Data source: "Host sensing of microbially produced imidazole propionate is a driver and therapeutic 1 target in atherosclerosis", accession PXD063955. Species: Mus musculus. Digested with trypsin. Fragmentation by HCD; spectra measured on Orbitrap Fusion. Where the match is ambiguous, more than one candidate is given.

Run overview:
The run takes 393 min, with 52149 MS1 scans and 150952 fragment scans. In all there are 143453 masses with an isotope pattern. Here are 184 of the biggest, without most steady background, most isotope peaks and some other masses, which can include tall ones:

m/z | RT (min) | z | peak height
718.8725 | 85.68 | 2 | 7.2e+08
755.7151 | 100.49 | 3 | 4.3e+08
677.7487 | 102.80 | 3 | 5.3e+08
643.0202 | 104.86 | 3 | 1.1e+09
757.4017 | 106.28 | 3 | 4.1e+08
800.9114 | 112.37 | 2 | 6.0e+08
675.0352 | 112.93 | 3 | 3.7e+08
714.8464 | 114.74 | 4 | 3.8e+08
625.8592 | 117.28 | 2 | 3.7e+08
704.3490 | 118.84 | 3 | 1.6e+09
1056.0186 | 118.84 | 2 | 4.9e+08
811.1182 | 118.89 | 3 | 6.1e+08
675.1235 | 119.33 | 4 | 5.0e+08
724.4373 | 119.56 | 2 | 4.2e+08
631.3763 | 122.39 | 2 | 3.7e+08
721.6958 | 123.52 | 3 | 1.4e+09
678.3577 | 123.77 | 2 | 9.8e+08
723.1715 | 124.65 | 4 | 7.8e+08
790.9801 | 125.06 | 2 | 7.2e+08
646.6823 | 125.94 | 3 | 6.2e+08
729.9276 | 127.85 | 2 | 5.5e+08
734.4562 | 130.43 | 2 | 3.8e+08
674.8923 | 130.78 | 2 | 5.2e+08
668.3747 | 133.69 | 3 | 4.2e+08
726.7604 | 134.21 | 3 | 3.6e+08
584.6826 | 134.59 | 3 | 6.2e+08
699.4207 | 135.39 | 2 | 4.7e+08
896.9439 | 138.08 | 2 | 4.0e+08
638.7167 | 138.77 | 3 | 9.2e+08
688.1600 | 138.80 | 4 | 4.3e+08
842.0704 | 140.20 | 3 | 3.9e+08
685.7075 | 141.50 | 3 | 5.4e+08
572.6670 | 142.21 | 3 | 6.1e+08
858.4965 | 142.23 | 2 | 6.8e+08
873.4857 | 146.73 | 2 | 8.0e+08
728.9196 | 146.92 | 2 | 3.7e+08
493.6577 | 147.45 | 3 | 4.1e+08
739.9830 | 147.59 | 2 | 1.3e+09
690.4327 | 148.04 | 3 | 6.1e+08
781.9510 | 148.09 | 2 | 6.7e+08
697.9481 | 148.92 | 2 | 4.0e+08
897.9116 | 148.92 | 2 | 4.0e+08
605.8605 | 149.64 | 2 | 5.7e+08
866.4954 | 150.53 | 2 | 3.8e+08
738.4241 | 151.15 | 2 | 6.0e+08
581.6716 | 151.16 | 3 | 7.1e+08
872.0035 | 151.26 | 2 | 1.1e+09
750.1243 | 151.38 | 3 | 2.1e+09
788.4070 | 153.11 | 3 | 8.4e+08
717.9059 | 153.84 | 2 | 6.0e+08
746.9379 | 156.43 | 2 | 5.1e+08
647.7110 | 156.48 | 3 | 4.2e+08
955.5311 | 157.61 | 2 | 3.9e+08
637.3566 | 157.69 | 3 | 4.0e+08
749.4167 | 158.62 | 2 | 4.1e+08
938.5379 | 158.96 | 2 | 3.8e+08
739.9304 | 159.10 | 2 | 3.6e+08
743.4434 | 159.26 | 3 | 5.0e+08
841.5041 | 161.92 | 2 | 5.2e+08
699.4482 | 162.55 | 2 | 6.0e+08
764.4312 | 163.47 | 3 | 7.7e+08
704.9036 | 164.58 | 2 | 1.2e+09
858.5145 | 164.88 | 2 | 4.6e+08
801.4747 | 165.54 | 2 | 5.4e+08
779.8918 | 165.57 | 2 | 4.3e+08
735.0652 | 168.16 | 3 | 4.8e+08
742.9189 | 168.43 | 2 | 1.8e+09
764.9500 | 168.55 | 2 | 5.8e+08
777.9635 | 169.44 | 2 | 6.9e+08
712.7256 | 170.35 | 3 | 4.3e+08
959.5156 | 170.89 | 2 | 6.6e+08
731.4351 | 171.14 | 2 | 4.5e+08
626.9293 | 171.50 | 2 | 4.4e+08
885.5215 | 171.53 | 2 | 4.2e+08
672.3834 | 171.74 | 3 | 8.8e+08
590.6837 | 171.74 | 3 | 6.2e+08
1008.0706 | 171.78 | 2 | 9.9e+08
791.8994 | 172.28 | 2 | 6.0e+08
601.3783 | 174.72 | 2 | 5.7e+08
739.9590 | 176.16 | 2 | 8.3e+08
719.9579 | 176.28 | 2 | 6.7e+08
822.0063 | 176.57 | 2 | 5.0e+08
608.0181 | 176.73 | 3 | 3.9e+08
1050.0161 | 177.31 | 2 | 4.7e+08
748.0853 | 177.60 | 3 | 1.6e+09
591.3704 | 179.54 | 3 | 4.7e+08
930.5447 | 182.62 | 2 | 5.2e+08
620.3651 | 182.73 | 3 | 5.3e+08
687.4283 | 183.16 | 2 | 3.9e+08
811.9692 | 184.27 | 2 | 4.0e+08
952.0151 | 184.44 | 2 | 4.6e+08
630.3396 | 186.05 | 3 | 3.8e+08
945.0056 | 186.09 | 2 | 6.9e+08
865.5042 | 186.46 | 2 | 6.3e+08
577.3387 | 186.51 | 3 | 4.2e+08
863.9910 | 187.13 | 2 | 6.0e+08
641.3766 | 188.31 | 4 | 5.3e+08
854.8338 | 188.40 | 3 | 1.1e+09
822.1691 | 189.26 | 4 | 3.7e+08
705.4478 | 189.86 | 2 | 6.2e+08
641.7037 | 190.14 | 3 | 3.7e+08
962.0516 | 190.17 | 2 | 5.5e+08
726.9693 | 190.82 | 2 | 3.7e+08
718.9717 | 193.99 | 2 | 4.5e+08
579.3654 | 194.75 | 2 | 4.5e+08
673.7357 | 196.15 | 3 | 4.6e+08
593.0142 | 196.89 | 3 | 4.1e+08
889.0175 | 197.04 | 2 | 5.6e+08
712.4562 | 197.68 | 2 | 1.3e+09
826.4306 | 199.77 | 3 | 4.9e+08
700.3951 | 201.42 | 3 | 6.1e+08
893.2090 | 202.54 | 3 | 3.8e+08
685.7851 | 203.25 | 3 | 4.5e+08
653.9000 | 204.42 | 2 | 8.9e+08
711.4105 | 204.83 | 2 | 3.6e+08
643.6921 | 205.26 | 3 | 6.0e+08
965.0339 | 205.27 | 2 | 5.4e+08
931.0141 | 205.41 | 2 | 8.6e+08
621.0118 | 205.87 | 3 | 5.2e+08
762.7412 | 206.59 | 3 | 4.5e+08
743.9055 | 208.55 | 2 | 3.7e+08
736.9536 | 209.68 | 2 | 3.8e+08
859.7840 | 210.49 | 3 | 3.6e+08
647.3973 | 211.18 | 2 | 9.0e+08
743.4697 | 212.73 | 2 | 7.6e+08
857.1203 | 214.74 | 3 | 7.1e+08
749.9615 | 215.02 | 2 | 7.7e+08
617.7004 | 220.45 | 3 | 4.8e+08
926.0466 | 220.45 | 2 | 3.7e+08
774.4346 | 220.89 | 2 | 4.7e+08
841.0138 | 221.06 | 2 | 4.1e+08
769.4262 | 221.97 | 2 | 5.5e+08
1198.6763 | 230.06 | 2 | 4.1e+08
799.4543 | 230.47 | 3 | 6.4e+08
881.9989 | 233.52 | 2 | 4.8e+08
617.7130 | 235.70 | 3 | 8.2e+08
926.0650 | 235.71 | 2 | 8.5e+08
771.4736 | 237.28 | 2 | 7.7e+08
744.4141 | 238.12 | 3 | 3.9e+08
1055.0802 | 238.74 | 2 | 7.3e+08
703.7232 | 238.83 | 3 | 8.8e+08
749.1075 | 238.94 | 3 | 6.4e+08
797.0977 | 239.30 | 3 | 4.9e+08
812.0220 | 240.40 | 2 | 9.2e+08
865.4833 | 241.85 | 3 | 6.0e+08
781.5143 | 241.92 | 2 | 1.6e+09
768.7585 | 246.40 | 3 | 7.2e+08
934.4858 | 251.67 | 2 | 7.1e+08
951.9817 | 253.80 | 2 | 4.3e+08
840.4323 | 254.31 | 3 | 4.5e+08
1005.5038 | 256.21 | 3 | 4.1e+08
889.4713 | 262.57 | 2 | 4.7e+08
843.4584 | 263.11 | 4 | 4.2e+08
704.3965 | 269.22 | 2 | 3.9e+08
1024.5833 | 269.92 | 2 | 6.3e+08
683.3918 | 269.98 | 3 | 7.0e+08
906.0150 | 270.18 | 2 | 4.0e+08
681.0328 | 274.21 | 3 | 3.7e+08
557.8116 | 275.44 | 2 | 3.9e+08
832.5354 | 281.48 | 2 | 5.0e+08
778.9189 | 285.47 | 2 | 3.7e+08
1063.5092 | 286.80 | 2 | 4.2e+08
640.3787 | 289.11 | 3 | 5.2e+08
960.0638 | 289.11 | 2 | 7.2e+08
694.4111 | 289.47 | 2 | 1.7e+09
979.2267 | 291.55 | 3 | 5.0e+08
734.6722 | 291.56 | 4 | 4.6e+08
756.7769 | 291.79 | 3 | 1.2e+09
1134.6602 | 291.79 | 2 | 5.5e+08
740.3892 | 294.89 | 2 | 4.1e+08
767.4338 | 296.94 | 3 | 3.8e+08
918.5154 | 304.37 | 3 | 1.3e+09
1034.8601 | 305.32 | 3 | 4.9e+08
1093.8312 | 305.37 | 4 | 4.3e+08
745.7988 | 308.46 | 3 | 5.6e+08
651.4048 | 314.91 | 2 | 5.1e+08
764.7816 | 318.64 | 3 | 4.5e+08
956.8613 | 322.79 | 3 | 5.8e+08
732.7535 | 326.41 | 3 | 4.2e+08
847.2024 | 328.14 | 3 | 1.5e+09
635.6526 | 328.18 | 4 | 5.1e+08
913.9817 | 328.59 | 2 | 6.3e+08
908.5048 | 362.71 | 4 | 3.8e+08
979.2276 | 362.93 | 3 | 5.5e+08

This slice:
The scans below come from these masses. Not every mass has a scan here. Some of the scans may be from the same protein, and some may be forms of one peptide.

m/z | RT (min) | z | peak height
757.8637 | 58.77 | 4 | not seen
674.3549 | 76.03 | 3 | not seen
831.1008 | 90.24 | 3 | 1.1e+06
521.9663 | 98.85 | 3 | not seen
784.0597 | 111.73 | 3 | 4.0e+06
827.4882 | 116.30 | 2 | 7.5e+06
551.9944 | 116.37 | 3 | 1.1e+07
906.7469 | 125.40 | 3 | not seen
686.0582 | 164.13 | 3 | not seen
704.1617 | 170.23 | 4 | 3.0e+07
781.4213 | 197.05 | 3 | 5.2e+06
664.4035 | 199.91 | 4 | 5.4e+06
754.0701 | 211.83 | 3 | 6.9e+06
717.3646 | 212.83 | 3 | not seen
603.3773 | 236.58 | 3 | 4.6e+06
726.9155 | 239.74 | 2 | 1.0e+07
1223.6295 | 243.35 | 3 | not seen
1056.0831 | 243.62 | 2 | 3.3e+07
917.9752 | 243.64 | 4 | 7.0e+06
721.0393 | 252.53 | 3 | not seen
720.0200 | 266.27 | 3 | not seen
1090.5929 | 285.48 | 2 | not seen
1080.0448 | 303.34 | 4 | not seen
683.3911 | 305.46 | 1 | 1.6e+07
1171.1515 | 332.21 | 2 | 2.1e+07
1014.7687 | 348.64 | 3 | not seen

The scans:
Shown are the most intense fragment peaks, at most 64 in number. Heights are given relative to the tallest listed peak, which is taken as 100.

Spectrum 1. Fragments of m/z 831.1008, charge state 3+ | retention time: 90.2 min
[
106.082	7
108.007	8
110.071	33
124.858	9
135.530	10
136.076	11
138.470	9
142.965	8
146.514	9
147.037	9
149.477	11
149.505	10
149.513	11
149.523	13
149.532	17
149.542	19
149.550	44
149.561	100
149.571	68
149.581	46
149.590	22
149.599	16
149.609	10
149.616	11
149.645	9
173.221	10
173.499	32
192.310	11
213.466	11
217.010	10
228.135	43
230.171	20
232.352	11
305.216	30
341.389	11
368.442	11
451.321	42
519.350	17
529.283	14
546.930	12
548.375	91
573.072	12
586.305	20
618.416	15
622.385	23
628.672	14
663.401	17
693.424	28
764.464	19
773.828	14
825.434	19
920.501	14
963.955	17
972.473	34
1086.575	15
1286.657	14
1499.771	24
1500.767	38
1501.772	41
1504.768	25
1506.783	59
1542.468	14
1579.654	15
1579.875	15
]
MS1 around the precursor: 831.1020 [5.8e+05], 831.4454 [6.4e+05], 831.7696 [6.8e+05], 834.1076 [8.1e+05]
Assigned peaks:
imm(H): 110.07
whole tag: 305.22
y1: 451.32
b2: 519.35
y6^2: 529.28
y2: 548.38
y7^2: 586.31
b3: 618.42
y3: 663.40
prec-NH3^3: 825.43
y5: 920.50
b15-NH3^2: 963.96
b15^2: 972.47
First choice: [TMTpro]-LTVSEDGSQVNHQEDPK[TMTpro] [very high, 99%]

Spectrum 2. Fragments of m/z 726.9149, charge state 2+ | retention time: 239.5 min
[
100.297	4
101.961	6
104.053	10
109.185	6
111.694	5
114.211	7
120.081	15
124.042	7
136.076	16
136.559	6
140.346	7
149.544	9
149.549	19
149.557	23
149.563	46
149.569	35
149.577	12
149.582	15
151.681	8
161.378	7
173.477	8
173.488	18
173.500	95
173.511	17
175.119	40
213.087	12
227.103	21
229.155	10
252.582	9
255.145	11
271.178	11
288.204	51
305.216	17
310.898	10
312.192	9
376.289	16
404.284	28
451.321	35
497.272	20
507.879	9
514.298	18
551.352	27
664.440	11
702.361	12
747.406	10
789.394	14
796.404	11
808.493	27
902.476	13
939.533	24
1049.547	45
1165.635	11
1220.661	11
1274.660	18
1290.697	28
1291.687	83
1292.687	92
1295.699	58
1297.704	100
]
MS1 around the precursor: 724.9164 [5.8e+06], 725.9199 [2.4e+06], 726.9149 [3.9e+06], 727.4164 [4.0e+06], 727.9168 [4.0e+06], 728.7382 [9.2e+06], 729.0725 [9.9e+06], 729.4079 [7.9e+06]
Assigned peaks:
imm(M): 104.05
imm(F): 120.08
y1: 175.12
y2-NH3: 271.18
y2: 288.20
whole tag: 305.22
a1: 376.29
b1: 404.28
y4-NH3: 497.27
y4: 514.30
b2: 551.35
b3: 664.44
y6: 702.36
y7: 789.39
b5: 808.49
y8: 902.48
b6: 939.53
y9: 1049.55
b8: 1165.64
First choice: [TMTpro]-VFLSGMPELR [very high, 99%]

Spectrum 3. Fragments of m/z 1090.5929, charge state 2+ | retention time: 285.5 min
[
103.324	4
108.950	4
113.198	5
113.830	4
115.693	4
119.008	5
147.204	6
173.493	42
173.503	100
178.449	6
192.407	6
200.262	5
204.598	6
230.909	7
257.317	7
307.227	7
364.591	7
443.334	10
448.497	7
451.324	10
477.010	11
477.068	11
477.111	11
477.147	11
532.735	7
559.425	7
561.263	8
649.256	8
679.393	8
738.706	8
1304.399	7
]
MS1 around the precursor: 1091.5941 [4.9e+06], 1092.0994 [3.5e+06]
Assigned peaks: none made
First choice: not identified

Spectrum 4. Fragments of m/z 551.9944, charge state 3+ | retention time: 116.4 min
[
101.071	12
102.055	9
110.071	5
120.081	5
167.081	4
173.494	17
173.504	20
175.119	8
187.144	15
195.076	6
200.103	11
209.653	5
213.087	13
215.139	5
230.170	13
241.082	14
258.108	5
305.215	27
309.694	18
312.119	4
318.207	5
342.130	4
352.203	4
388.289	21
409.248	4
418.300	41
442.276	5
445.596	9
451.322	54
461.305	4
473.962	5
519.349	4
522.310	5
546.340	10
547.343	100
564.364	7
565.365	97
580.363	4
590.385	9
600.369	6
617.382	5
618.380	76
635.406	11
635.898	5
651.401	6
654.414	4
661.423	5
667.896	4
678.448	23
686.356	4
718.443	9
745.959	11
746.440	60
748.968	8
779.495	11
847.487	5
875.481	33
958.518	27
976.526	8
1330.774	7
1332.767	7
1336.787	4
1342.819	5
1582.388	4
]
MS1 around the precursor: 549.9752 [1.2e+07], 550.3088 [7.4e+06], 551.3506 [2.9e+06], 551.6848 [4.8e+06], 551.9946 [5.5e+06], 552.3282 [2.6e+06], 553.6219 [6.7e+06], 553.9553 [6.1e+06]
Assigned peaks:
imm(Q): 101.07
imm(E): 102.06
int TL-CO: 187.14
int AQ: 200.10
int TL: 215.14
int QE: 258.11
whole tag: 305.22
b1: 418.30
y1: 451.32
a2: 519.35
b2: 547.34
y2: 565.37
a3: 590.39
b3-H2O: 600.37
b3: 618.38
y3-NH3: 661.42
y3: 678.45
a4: 718.44
b4: 746.44
y4: 779.50
a5: 847.49
b5: 875.48
b6-H2O: 958.52
b6: 976.53
First choice: [TMTpro]-LEAQETLNK[TMTpro] [very high, 99%]

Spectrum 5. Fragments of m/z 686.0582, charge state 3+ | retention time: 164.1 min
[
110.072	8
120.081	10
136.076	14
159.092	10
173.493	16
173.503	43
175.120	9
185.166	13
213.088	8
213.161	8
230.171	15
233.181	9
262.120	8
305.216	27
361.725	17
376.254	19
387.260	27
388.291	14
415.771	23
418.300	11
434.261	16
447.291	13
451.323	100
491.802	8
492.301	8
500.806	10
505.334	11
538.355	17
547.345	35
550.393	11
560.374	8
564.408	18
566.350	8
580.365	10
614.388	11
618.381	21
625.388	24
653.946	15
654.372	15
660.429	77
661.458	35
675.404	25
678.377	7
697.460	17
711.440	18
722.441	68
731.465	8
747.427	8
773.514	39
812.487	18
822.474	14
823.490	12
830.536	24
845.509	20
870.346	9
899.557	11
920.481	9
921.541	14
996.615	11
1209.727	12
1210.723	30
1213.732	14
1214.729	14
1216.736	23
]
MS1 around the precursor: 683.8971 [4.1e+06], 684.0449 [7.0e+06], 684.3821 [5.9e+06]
Assigned peaks:
whole tag: 305.22
y4^2: 361.73
b1: 434.26
y1: 451.32
y2: 538.36
b2: 547.35
y3: 625.39
b3: 660.43
y4: 722.44
b4: 773.51
y5: 823.49
b5: 830.54
First choice: [TMTpro]-EILLGC[Carbamidomethyl]TAATPSSK[TMTpro] [very high, 99%]

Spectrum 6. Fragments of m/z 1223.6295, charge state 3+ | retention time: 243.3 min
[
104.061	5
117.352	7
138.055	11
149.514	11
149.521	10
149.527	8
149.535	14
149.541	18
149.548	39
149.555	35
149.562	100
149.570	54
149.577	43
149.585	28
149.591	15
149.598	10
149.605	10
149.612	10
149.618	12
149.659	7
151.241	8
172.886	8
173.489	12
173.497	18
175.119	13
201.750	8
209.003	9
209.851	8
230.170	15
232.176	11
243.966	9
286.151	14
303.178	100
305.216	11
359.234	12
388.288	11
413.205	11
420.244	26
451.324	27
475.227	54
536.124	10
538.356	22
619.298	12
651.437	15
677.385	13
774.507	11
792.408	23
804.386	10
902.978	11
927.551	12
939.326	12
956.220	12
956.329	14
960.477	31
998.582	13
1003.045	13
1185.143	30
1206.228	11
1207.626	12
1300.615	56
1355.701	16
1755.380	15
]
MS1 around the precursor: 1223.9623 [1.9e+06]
Assigned peaks:
y1: 175.12
y2-NH3: 286.15
y2: 303.18
whole tag: 305.22
b1: 420.24
y4: 475.23
b4: 677.39
b5: 792.41
y7: 804.39
y9: 960.48
b18^2: 1185.14
y12: 1300.62
First choice: [TMTpro]-DLSGDSGTAEDLSLLSAK[TMTpro]PQDVGTLDGDQR [high, 90%]

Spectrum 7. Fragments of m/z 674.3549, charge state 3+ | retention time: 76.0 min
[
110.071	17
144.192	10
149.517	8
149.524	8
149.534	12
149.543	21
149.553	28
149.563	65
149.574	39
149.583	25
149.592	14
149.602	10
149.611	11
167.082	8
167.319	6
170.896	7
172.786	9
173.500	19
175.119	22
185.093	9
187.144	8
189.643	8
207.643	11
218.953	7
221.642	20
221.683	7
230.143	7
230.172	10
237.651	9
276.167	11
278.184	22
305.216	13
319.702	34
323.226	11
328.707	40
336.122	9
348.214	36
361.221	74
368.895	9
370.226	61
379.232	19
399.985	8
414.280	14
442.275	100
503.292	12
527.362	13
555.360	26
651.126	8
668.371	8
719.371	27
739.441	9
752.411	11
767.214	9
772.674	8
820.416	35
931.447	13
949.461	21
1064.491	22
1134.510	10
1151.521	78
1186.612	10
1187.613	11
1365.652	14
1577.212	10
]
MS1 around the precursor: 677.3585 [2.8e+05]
Assigned peaks:
imm(H): 110.07
y1: 175.12
b1^2: 221.64
y2: 276.17
b2^2: 278.18
whole tag: 305.22
b3-H2O^2: 319.70
b3^2: 328.71
b4-H2O^2: 370.23
b4^2: 379.23
a1: 414.28
b1: 442.28
y4: 503.29
a2: 527.36
b2: 555.36
y6: 719.37
b4-H2O: 739.44
y7: 820.42
y8-H2O: 931.45
y8: 949.46
y9: 1064.49
y10: 1151.52
y12: 1365.65
First choice: [TMTpro]-HITTISDETSEQVTR [very high, 99%]

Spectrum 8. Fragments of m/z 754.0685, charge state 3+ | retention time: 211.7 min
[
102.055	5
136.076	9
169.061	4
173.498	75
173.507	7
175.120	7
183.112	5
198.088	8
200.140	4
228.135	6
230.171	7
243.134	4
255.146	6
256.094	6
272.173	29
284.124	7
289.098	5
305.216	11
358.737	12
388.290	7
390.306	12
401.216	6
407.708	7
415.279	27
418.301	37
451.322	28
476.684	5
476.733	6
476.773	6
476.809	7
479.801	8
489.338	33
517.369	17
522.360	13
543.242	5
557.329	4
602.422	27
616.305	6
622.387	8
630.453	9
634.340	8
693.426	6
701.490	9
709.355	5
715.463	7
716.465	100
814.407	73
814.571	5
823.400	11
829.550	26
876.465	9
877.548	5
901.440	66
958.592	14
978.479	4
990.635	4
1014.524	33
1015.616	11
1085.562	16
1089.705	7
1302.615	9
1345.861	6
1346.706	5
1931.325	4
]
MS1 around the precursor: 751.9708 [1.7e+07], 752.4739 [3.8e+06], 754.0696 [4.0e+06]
Assigned peaks:
imm(E): 102.06
y1: 175.12
int LN-CO: 200.14
int LN: 228.14
int LE: 243.13
y2-NH3: 255.15
y2: 272.17
int GC[Carbamidomethyl]A: 289.10
whole tag: 305.22
a1: 390.31
y3: 401.22
y7^2: 407.71
b1: 418.30
b2: 489.34
int PTSQE: 543.24
b3: 602.42
y5: 616.31
b4: 716.47
y7: 814.41
b5: 829.55
y8: 901.44
b6: 958.59
y9: 1014.52
b7: 1015.62
y10: 1085.56
y12: 1302.62
First choice: [TMTpro]-IALNLEGC[Carbamidomethyl]ALSPTSQEPR [very high, 99%]

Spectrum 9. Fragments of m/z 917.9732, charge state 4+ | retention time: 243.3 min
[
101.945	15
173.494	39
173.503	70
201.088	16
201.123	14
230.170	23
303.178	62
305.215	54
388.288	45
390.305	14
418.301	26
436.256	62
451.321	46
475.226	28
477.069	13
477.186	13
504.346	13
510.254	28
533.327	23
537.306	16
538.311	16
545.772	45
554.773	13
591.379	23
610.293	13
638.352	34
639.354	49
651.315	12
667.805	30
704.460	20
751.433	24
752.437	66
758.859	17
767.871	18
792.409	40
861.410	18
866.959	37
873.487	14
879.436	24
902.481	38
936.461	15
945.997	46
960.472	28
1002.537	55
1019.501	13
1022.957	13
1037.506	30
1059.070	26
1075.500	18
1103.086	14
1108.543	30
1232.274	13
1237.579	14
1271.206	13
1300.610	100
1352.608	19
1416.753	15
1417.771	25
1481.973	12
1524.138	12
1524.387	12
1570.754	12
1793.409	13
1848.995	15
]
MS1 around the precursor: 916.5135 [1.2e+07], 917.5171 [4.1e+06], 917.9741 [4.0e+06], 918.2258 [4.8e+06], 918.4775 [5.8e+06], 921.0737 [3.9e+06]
Same neutral mass as scan 6, in a different charge state and at about the same time. Recurring here: that scan's b5, y2, y4, y9 and y12.
Assigned peaks:
y2: 303.18
whole tag: 305.22
y4: 475.23
b2: 533.33
int SAK[TMTpro]: 591.38
int LSAK[TMTpro]: 704.46
b5: 792.41
y8: 861.41
y13^2: 866.96
b6: 879.44
y14^2: 902.48
b7: 936.46
y15^2: 946.00
y9: 960.47
y16^2: 1002.54
b8-H2O: 1019.50
b8: 1037.51
y17^2: 1059.07
y10: 1075.50
b9: 1108.54
b10: 1237.58
y12: 1300.61
b11: 1352.61
First choice: [TMTpro]-DLSGDSGTAEDLSLLSAK[TMTpro]PQDVGTLDGDQR [very high, 99%]

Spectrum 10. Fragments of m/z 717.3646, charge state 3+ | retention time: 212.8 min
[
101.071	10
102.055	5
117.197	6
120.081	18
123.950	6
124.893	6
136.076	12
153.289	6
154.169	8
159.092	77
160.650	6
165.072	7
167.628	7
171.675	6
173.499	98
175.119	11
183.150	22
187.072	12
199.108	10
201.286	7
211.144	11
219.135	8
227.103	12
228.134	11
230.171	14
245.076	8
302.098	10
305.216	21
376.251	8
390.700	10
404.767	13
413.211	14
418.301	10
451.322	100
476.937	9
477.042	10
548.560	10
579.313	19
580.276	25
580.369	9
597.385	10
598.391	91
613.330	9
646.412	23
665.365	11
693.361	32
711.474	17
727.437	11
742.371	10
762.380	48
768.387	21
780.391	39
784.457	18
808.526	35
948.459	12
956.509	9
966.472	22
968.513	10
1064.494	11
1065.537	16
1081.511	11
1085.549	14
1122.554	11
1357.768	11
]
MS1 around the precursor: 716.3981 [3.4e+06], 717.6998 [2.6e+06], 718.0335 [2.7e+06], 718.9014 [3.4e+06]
Assigned peaks:
imm(E): 102.06
imm(F): 120.08
imm(W): 159.09
int EG: 187.07
int DE: 245.08
int GDE: 302.10
whole tag: 305.22
y1: 451.32
b2: 580.28
y2: 598.39
a3: 665.37
b3: 693.36
y3: 727.44
b4-H2O: 762.38
b4: 780.39
y4: 784.46
b5-H2O: 948.46
b5: 966.47
b6: 1065.54
y7: 1085.55
b7: 1122.55
First choice: [TMTpro]-DC[Carbamidomethyl]ISWVGDEGEFK[TMTpro] [very high, 99%]

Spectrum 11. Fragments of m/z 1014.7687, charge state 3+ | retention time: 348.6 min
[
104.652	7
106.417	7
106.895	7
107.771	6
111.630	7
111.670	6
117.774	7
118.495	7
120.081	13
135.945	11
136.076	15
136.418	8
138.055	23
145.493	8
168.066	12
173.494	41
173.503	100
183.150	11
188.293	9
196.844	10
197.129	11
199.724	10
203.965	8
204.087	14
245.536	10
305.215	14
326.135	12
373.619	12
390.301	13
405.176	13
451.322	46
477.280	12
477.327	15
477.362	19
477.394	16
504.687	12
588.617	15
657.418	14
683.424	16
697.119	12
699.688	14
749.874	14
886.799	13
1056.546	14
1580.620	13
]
Assigned peaks: none made
First choice: none found

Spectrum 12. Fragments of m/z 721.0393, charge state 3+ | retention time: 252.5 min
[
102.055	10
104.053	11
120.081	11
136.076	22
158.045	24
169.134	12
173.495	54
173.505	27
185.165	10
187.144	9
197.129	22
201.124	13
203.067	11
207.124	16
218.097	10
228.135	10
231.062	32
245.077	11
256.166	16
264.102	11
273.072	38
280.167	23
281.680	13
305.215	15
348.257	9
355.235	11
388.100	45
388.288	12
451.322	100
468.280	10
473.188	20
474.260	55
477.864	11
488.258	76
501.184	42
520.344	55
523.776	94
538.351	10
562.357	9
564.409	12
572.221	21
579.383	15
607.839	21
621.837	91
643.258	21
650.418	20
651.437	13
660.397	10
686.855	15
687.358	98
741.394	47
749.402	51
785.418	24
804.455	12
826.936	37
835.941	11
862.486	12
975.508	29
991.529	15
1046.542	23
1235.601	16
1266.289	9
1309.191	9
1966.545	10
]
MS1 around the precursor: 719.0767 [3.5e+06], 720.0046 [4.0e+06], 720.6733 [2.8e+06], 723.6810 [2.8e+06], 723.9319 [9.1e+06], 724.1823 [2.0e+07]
Assigned peaks:
imm(M): 104.05
imm(Y): 136.08
y2: 264.10
whole tag: 305.22
b1: 468.28
b5^2: 488.26
b6^2: 523.78
b8^2: 621.84
b9^2: 687.36
b3: 741.39
b11^2: 785.42
b12-H2O^2: 826.94
b12^2: 835.94
b5: 975.51
b6: 1046.54
First choice: [TMTpro]-YIC[Carbamidomethyl]PHAPVMPVTLNMN [very high, 99%]

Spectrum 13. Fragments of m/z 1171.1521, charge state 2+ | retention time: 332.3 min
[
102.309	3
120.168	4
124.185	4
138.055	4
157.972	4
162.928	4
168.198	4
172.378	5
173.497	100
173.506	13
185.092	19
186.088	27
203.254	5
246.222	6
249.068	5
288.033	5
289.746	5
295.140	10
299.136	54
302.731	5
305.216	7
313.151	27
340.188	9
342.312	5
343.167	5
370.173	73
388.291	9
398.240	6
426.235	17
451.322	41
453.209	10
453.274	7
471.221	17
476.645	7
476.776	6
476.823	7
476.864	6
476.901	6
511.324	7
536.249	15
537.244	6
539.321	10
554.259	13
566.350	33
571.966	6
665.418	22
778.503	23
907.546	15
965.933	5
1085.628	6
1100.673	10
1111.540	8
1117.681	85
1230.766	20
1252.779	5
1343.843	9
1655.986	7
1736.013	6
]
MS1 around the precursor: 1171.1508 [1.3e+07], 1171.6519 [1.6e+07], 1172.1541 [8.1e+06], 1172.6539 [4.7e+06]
Assigned peaks:
b2: 185.09
int AN: 186.09
int TNP-H2O: 295.14
b3: 299.14
whole tag: 305.22
int TNP: 313.15
int PLE: 340.19
b4: 370.17
int PSQL: 426.24
y1: 451.32
b5-H2O: 453.21
int LPLE: 453.27
b5: 471.22
int PSQLL: 539.32
b6-H2O: 554.26
y2: 566.35
y3: 665.42
y4: 778.50
y5: 907.55
b11: 1111.54
y7: 1117.68
y8: 1230.77
y9: 1343.84
y12: 1655.99
First choice: [Acetyl]-AANATTNPSQLLPLELVDK[TMTpro] [very high, 99%]

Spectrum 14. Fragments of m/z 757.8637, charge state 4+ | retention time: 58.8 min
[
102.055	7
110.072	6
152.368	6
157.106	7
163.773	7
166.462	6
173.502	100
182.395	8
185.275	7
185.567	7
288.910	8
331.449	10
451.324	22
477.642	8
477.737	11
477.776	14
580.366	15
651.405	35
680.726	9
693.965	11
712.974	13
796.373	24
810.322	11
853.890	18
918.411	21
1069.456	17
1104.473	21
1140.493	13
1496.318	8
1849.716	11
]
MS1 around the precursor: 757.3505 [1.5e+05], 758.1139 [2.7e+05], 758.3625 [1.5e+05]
Assigned peaks:
imm(E): 102.06
imm(H): 110.07
y1: 451.32
y2: 580.37
y3: 651.41
b14^3: 693.97
b15^3: 712.97
b10^2: 796.37
b11^2: 853.89
b12^2: 918.41
b16^2: 1104.47
First choice: [TMTpro]-GRQEHYEEEEDEEDGAAVAEK[TMTpro] [high, 90%]

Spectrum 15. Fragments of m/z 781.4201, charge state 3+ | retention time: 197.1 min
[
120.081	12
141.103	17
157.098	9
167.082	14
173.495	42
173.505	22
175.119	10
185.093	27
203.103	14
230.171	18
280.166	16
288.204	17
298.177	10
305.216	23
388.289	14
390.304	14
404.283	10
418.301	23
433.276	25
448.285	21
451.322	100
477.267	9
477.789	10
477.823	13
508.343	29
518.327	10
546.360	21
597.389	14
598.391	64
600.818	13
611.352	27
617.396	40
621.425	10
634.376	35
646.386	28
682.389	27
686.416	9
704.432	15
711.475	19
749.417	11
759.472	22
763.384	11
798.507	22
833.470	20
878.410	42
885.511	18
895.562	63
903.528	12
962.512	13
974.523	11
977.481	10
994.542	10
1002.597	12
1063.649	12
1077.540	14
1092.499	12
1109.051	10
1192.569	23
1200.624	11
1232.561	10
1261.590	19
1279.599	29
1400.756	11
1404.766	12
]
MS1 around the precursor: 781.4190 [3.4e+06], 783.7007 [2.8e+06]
Assigned peaks:
imm(F): 120.08
int SP-CO: 157.10
int SP-H2O: 167.08
int SP: 185.09
int PSL-H2O: 280.17
int PSL: 298.18
whole tag: 305.22
b1: 433.28
y5^2: 448.29
y1: 451.32
b2: 546.36
y2: 598.39
b3: 617.40
b4-H2O: 686.42
b4: 704.43
y3: 711.48
y4: 798.51
b5: 833.47
y5: 895.56
b6: 962.51
y7: 1063.65
b7: 1077.54
b8: 1192.57
b9-H2O: 1261.59
b9: 1279.60
First choice: [TMTpro]-QLASEEDDSPAPSLFK[TMTpro] [very high, 99%]

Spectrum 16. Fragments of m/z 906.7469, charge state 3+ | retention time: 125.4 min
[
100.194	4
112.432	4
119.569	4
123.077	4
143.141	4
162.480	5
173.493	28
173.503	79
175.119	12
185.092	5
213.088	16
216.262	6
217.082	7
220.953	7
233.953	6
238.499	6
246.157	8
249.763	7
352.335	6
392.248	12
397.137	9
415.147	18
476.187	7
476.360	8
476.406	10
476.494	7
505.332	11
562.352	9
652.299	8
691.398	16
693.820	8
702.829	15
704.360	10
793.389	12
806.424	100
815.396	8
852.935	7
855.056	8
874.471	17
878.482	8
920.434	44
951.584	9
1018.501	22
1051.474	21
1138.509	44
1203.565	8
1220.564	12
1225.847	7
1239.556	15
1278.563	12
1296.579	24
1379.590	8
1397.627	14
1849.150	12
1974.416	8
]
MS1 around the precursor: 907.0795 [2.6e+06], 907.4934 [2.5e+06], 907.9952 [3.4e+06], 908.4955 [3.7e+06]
Assigned peaks:
y1: 175.12
int DP-CO: 185.09
int DP: 213.09
int DT: 217.08
y2: 246.16
b1: 392.25
int DPDS: 415.15
b2: 505.33
b3: 562.35
b4: 691.40
y6: 704.36
b5: 806.42
y7-H2O: 815.40
y8: 920.43
b7: 1018.50
y9: 1051.47
y10: 1138.51
b9: 1220.56
y11: 1239.56
y12-H2O: 1278.56
y12: 1296.58
y13: 1397.63
First choice: [TMTpro]-SLGEDPDSDTTGTSMSESEELAR [very high, 99%]

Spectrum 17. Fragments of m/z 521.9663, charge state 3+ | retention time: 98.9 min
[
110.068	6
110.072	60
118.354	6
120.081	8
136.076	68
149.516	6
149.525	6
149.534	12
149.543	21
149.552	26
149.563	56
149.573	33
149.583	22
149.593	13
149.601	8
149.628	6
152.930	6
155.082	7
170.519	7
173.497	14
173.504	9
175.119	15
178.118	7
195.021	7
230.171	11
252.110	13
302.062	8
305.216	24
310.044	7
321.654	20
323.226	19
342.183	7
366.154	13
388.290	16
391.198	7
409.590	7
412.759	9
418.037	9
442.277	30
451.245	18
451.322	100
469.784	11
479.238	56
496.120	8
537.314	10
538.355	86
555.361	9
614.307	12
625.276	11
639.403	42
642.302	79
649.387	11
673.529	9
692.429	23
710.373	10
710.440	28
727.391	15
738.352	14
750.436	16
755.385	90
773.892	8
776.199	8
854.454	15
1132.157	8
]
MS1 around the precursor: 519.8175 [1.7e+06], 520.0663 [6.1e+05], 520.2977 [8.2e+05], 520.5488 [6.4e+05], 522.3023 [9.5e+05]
Assigned peaks:
imm(H): 110.07
imm(Y): 136.08
b2: 252.11
whole tag: 305.22
b5^2: 321.65
b3: 366.15
int NLY: 391.20
a4: 451.25
y1: 451.32
b4: 479.24
y2: 538.36
a5: 614.31
b5-NH3: 625.28
y3: 639.40
b5: 642.30
y4-H2O: 692.43
y4: 710.44
a6: 727.39
b6: 755.39
b7: 854.45
First choice: HNNLYLVATSK[TMTpro] [very high, 99%]

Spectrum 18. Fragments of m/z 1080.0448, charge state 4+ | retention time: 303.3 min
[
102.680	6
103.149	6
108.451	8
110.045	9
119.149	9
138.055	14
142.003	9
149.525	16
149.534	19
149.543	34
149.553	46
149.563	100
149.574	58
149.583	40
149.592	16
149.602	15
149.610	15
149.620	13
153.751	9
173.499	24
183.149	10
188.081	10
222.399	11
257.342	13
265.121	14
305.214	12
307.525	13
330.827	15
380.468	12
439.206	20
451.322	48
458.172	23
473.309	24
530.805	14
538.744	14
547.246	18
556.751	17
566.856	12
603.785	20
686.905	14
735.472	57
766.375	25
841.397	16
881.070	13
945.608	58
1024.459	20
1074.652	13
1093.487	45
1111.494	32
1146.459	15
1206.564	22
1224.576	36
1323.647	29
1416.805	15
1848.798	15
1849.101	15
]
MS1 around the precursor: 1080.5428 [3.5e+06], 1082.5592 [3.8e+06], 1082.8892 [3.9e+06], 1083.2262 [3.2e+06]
Assigned peaks:
whole tag: 305.21
y1: 451.32
int PAEC[Carbamidomethyl]: 458.17
y6^2: 473.31
y4: 735.47
b4: 766.38
y6: 945.61
b6: 1024.46
y7: 1074.65
b7-H2O: 1093.49
b7: 1111.49
b8-H2O: 1206.56
b8: 1224.58
b9: 1323.65
y10: 1416.81
First choice: [TMTpro]-AEC[Carbamidomethyl]TEESIVEQTYTPAEC[Carbamidomethyl]VSQAIDINEPIGNLK[TMTpro] [high, 90%]

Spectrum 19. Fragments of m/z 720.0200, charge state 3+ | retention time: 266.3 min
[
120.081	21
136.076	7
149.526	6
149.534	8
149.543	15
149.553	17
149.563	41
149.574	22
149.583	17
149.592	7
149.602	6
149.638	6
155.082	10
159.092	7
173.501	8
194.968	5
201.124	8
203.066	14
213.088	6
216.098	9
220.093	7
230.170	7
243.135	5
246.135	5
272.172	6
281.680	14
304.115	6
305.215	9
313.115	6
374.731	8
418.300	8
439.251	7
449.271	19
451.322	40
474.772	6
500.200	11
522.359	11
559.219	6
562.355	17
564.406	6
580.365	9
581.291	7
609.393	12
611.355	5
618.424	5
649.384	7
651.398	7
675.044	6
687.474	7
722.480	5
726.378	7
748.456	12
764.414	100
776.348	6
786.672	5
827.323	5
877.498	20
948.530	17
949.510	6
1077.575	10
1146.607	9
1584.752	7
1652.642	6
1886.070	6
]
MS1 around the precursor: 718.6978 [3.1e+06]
Assigned peaks:
y2-NH3: 203.07
y2: 220.09
y3-NH3: 304.12
whole tag: 305.22
b2: 449.27
b3: 562.36
b4: 649.38
b5: 764.41
b6: 877.50
b7: 948.53
b8: 1077.58
b9-H2O: 1146.61
First choice: [TMTpro]-SGLSDLAESLTNDTETNS [high, 90%]

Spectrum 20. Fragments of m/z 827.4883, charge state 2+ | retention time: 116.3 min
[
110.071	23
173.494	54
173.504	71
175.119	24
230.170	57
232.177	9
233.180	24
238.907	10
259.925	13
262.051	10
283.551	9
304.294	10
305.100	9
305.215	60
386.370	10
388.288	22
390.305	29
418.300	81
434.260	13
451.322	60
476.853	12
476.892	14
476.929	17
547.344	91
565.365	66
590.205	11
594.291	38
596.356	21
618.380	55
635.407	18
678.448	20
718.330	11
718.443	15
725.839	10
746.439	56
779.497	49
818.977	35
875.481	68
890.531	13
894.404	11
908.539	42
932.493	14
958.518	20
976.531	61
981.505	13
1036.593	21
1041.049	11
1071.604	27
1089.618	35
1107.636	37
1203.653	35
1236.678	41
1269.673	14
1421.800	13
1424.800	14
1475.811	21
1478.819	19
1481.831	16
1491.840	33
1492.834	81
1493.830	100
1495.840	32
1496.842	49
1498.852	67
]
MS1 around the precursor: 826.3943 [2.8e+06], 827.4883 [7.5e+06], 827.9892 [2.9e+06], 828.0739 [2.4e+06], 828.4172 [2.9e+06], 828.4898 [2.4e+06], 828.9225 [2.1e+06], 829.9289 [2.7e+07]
Same neutral mass as scan 4, at another charge and at about the same time. The peaks in common include that scan's b3, b4, b5, b6, y1, y2, y3 and y4.
Assigned peaks:
whole tag: 305.22
a1: 390.31
b1: 418.30
y1: 451.32
b2: 547.34
y2: 565.37
b3: 618.38
y3: 678.45
a4: 718.44
b4: 746.44
y4: 779.50
prec-NH3^2: 818.98
b5: 875.48
y5-H2O: 890.53
y5: 908.54
b6-H2O: 958.52
b6: 976.53
y6: 1036.59
b7-H2O: 1071.60
b7: 1089.62
y7: 1107.64
b8: 1203.65
y8: 1236.68
First choice: [TMTpro]-LEAQETLNK[TMTpro] [very high, 99%]

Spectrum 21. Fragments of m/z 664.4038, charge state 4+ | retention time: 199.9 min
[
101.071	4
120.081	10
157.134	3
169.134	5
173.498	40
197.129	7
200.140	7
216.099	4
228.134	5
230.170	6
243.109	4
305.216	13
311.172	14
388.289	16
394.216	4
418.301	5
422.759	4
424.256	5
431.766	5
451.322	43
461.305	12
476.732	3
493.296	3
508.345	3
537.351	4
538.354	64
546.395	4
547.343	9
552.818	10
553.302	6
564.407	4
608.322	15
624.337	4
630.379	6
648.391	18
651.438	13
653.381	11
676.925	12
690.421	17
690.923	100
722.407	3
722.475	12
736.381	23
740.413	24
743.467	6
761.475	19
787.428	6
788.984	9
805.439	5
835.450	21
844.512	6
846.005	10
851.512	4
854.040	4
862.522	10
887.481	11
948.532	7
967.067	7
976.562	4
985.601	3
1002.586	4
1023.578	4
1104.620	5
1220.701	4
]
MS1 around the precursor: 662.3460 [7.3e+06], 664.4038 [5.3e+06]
Assigned peaks:
imm(Q): 101.07
int PV-CO: 169.13
int PV: 197.13
int QV-CO: 200.14
int QV: 228.13
whole tag: 305.22
int PVN: 311.17
int PVNL: 424.26
y1: 451.32
b2: 493.30
y2: 538.35
int IK[TMTpro]: 546.40
int PVNLE: 553.30
b3: 608.32
int PVNLEA: 624.34
y3: 651.44
b7^2: 690.92
y4: 722.48
b4: 736.38
b9^2: 788.98
b5: 835.45
b10^2: 846.01
y5: 851.51
y10^2: 854.04
b6: 948.53
b12^2: 967.07
b13^2: 1002.59
First choice: [TMTpro]-STDQVIK[TMTpro]PVNLEALSK[TMTpro] [very high, 99%]
Further peaks fit a co-eluting peptide: [TMTpro]-LETLTNQFSDSK[TMTpro], 3+, precursor 664.37. Ions: b2 547.34, b3 648.39, y3 653.38, y4 740.41, b4 761.48, b5 862.52, y5 887.48, b6 976.56, b7 1104.62

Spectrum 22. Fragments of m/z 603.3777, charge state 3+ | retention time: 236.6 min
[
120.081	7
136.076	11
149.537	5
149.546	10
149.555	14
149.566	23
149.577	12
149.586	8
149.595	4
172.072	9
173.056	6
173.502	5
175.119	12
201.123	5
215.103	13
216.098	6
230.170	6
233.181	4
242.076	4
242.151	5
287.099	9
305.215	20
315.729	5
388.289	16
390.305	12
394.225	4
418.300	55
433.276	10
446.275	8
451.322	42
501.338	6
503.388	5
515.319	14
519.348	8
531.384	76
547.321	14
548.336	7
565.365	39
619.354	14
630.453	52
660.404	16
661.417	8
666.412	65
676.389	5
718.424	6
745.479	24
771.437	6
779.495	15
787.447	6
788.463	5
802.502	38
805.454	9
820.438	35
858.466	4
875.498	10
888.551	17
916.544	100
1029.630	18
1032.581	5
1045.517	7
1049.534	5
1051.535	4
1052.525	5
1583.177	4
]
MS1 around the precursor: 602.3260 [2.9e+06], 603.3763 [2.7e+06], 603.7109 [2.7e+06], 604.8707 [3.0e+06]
Assigned peaks:
int GN: 172.07
int DG: 173.06
int VD: 215.10
int TN: 216.10
int DGN: 287.10
whole tag: 305.22
a1: 390.31
b1: 418.30
y1: 451.32
a2: 503.39
b2: 531.38
y2-NH3: 548.34
y2: 565.37
b3: 630.45
y3: 666.41
b4: 745.48
y4: 779.50
b5: 802.50
a6: 888.55
b6: 916.54
b7: 1029.63
First choice: [TMTpro]-LIVDGNLLTNK[TMTpro] [very high, 99%]

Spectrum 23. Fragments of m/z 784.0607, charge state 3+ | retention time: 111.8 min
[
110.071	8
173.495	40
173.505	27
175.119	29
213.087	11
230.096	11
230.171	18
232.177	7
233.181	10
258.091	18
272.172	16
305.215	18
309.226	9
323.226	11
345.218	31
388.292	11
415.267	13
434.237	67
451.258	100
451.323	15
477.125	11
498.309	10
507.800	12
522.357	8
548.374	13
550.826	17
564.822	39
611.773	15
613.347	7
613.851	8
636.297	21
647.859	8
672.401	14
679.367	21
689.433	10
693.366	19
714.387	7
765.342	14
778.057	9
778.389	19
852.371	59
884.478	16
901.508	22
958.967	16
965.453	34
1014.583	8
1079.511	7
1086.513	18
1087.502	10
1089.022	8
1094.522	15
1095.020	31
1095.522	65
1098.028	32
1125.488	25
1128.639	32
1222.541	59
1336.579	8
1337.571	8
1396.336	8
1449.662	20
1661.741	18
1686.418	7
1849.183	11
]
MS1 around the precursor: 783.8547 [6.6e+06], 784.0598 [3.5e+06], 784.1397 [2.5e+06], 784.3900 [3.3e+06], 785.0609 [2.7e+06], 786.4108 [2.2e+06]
Assigned peaks:
y1: 175.12
int DP: 213.09
int PC[Carbamidomethyl]-CO: 230.10
int PC[Carbamidomethyl]: 258.09
whole tag: 305.22
b3^2: 345.22
y4: 434.24
b5^2: 451.26
b6^2: 507.80
b7^2: 564.82
y11^2: 611.77
b8^2: 613.35
b8^2 M+1: 613.85
y6: 636.30
b3-NH3: 672.40
b3: 689.43
b9^2: 693.37
y7: 765.34
prec-H2O^3: 778.06
prec-NH3^3: 778.39
y8: 852.37
b5-NH3: 884.48
b5: 901.51
b14^2: 958.97
y9: 965.45
b6: 1014.58
y10: 1125.49
b7: 1128.64
y11: 1222.54
y12: 1336.58
y12 M+1: 1337.57
y13: 1449.66
y15: 1661.74
First choice: [TMTpro]-LRDPDINPC[Carbamidomethyl]LSESDASTR [very high, 99%]

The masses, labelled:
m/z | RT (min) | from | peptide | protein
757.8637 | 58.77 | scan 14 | [TMTpro]-GRQEHYEEEEDEEDGAAVAEK[TMTpro] | Golim4
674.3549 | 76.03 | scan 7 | [TMTpro]-HITTISDETSEQVTR | Gabpa
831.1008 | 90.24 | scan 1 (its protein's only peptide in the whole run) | [TMTpro]-LTVSEDGSQVNHQEDPK[TMTpro] | Slc7a6os (rests on one peptide)
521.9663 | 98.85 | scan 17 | HNNLYLVATSK[TMTpro] | Ap1m1
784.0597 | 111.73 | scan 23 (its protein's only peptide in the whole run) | [TMTpro]-LRDPDINPC[Carbamidomethyl]LSESDASTR | Chchd7 (rests on one peptide)
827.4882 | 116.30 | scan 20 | [TMTpro]-LEAQETLNK[TMTpro] | Golim4
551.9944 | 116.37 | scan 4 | [TMTpro]-LEAQETLNK[TMTpro] | Golim4
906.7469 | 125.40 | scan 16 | [TMTpro]-SLGEDPDSDTTGTSMSESEELAR | Ogfr
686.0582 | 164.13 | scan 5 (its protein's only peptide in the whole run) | [TMTpro]-EILLGC[Carbamidomethyl]TAATPSSK[TMTpro] | Kdm3a (rests on one peptide)
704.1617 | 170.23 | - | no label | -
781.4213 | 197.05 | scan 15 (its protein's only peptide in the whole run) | [TMTpro]-QLASEEDDSPAPSLFK[TMTpro] | Cog1 (rests on one peptide)
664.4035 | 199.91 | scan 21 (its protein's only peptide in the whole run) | [TMTpro]-STDQVIK[TMTpro]PVNLEALSK[TMTpro] | Tpst2 (rests on one peptide)
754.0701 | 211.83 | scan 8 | [TMTpro]-IALNLEGC[Carbamidomethyl]ALSPTSQEPR | Ogfr
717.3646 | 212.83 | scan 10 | [TMTpro]-DC[Carbamidomethyl]ISWVGDEGEFK[TMTpro] | Gabpa
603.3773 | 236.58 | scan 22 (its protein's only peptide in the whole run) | [TMTpro]-LIVDGNLLTNK[TMTpro] | Flrt2 (rests on one peptide)
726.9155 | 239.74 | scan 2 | [TMTpro]-VFLSGMPELR | Ap1m1 (or a close relative)
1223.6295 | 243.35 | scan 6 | [TMTpro]-DLSGDSGTAEDLSLLSAK[TMTpro]PQDVGTLDGDQR | Ogfr
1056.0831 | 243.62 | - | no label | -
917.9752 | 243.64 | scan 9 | [TMTpro]-DLSGDSGTAEDLSLLSAK[TMTpro]PQDVGTLDGDQR | Ogfr
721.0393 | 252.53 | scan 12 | [TMTpro]-YIC[Carbamidomethyl]PHAPVMPVTLNMN | Lypla1
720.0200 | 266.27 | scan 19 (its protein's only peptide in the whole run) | [TMTpro]-SGLSDLAESLTNDTETNS | Thoc1 (rests on one peptide)
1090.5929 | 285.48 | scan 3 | no label | -
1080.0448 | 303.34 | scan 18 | [TMTpro]-AEC[Carbamidomethyl]TEESIVEQTYTPAEC[Carbamidomethyl]VSQAIDINEPIGNLK[TMTpro] | Gabpa
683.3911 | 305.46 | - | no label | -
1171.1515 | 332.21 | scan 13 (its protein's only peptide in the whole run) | [Acetyl]-AANATTNPSQLLPLELVDK[TMTpro] | Lsm5 (rests on one peptide)
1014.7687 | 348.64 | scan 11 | no label | -

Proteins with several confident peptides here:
- Scans 2 and 17: 2 peptides of AP-1 complex subunit mu-1 (Ap1m1, P35585). These scans cover residues 62-72 and 202-211 of its 423 residues. 1 of the peptides could also come from a close relative.
- Scans 4, 14 and 20: 2 peptides of Golgi integral membrane protein 4 (Golim4, Q8BXA1). These scans cover residues 94-102 and 628-648 of its 655 residues.
- Scans 6, 8, 9 and 16: 3 peptides of Opioid growth factor receptor (Ogfr, Q99PG2). These scans cover residues 325-354, 393-410 and 601-623 of its 633 residues.
- Scans 7, 10 and 18: 3 peptides of GA-binding protein alpha chain (Gabpa, Q00422). These scans cover residues 20-52, 151-165 and 337-349 of its 454 residues.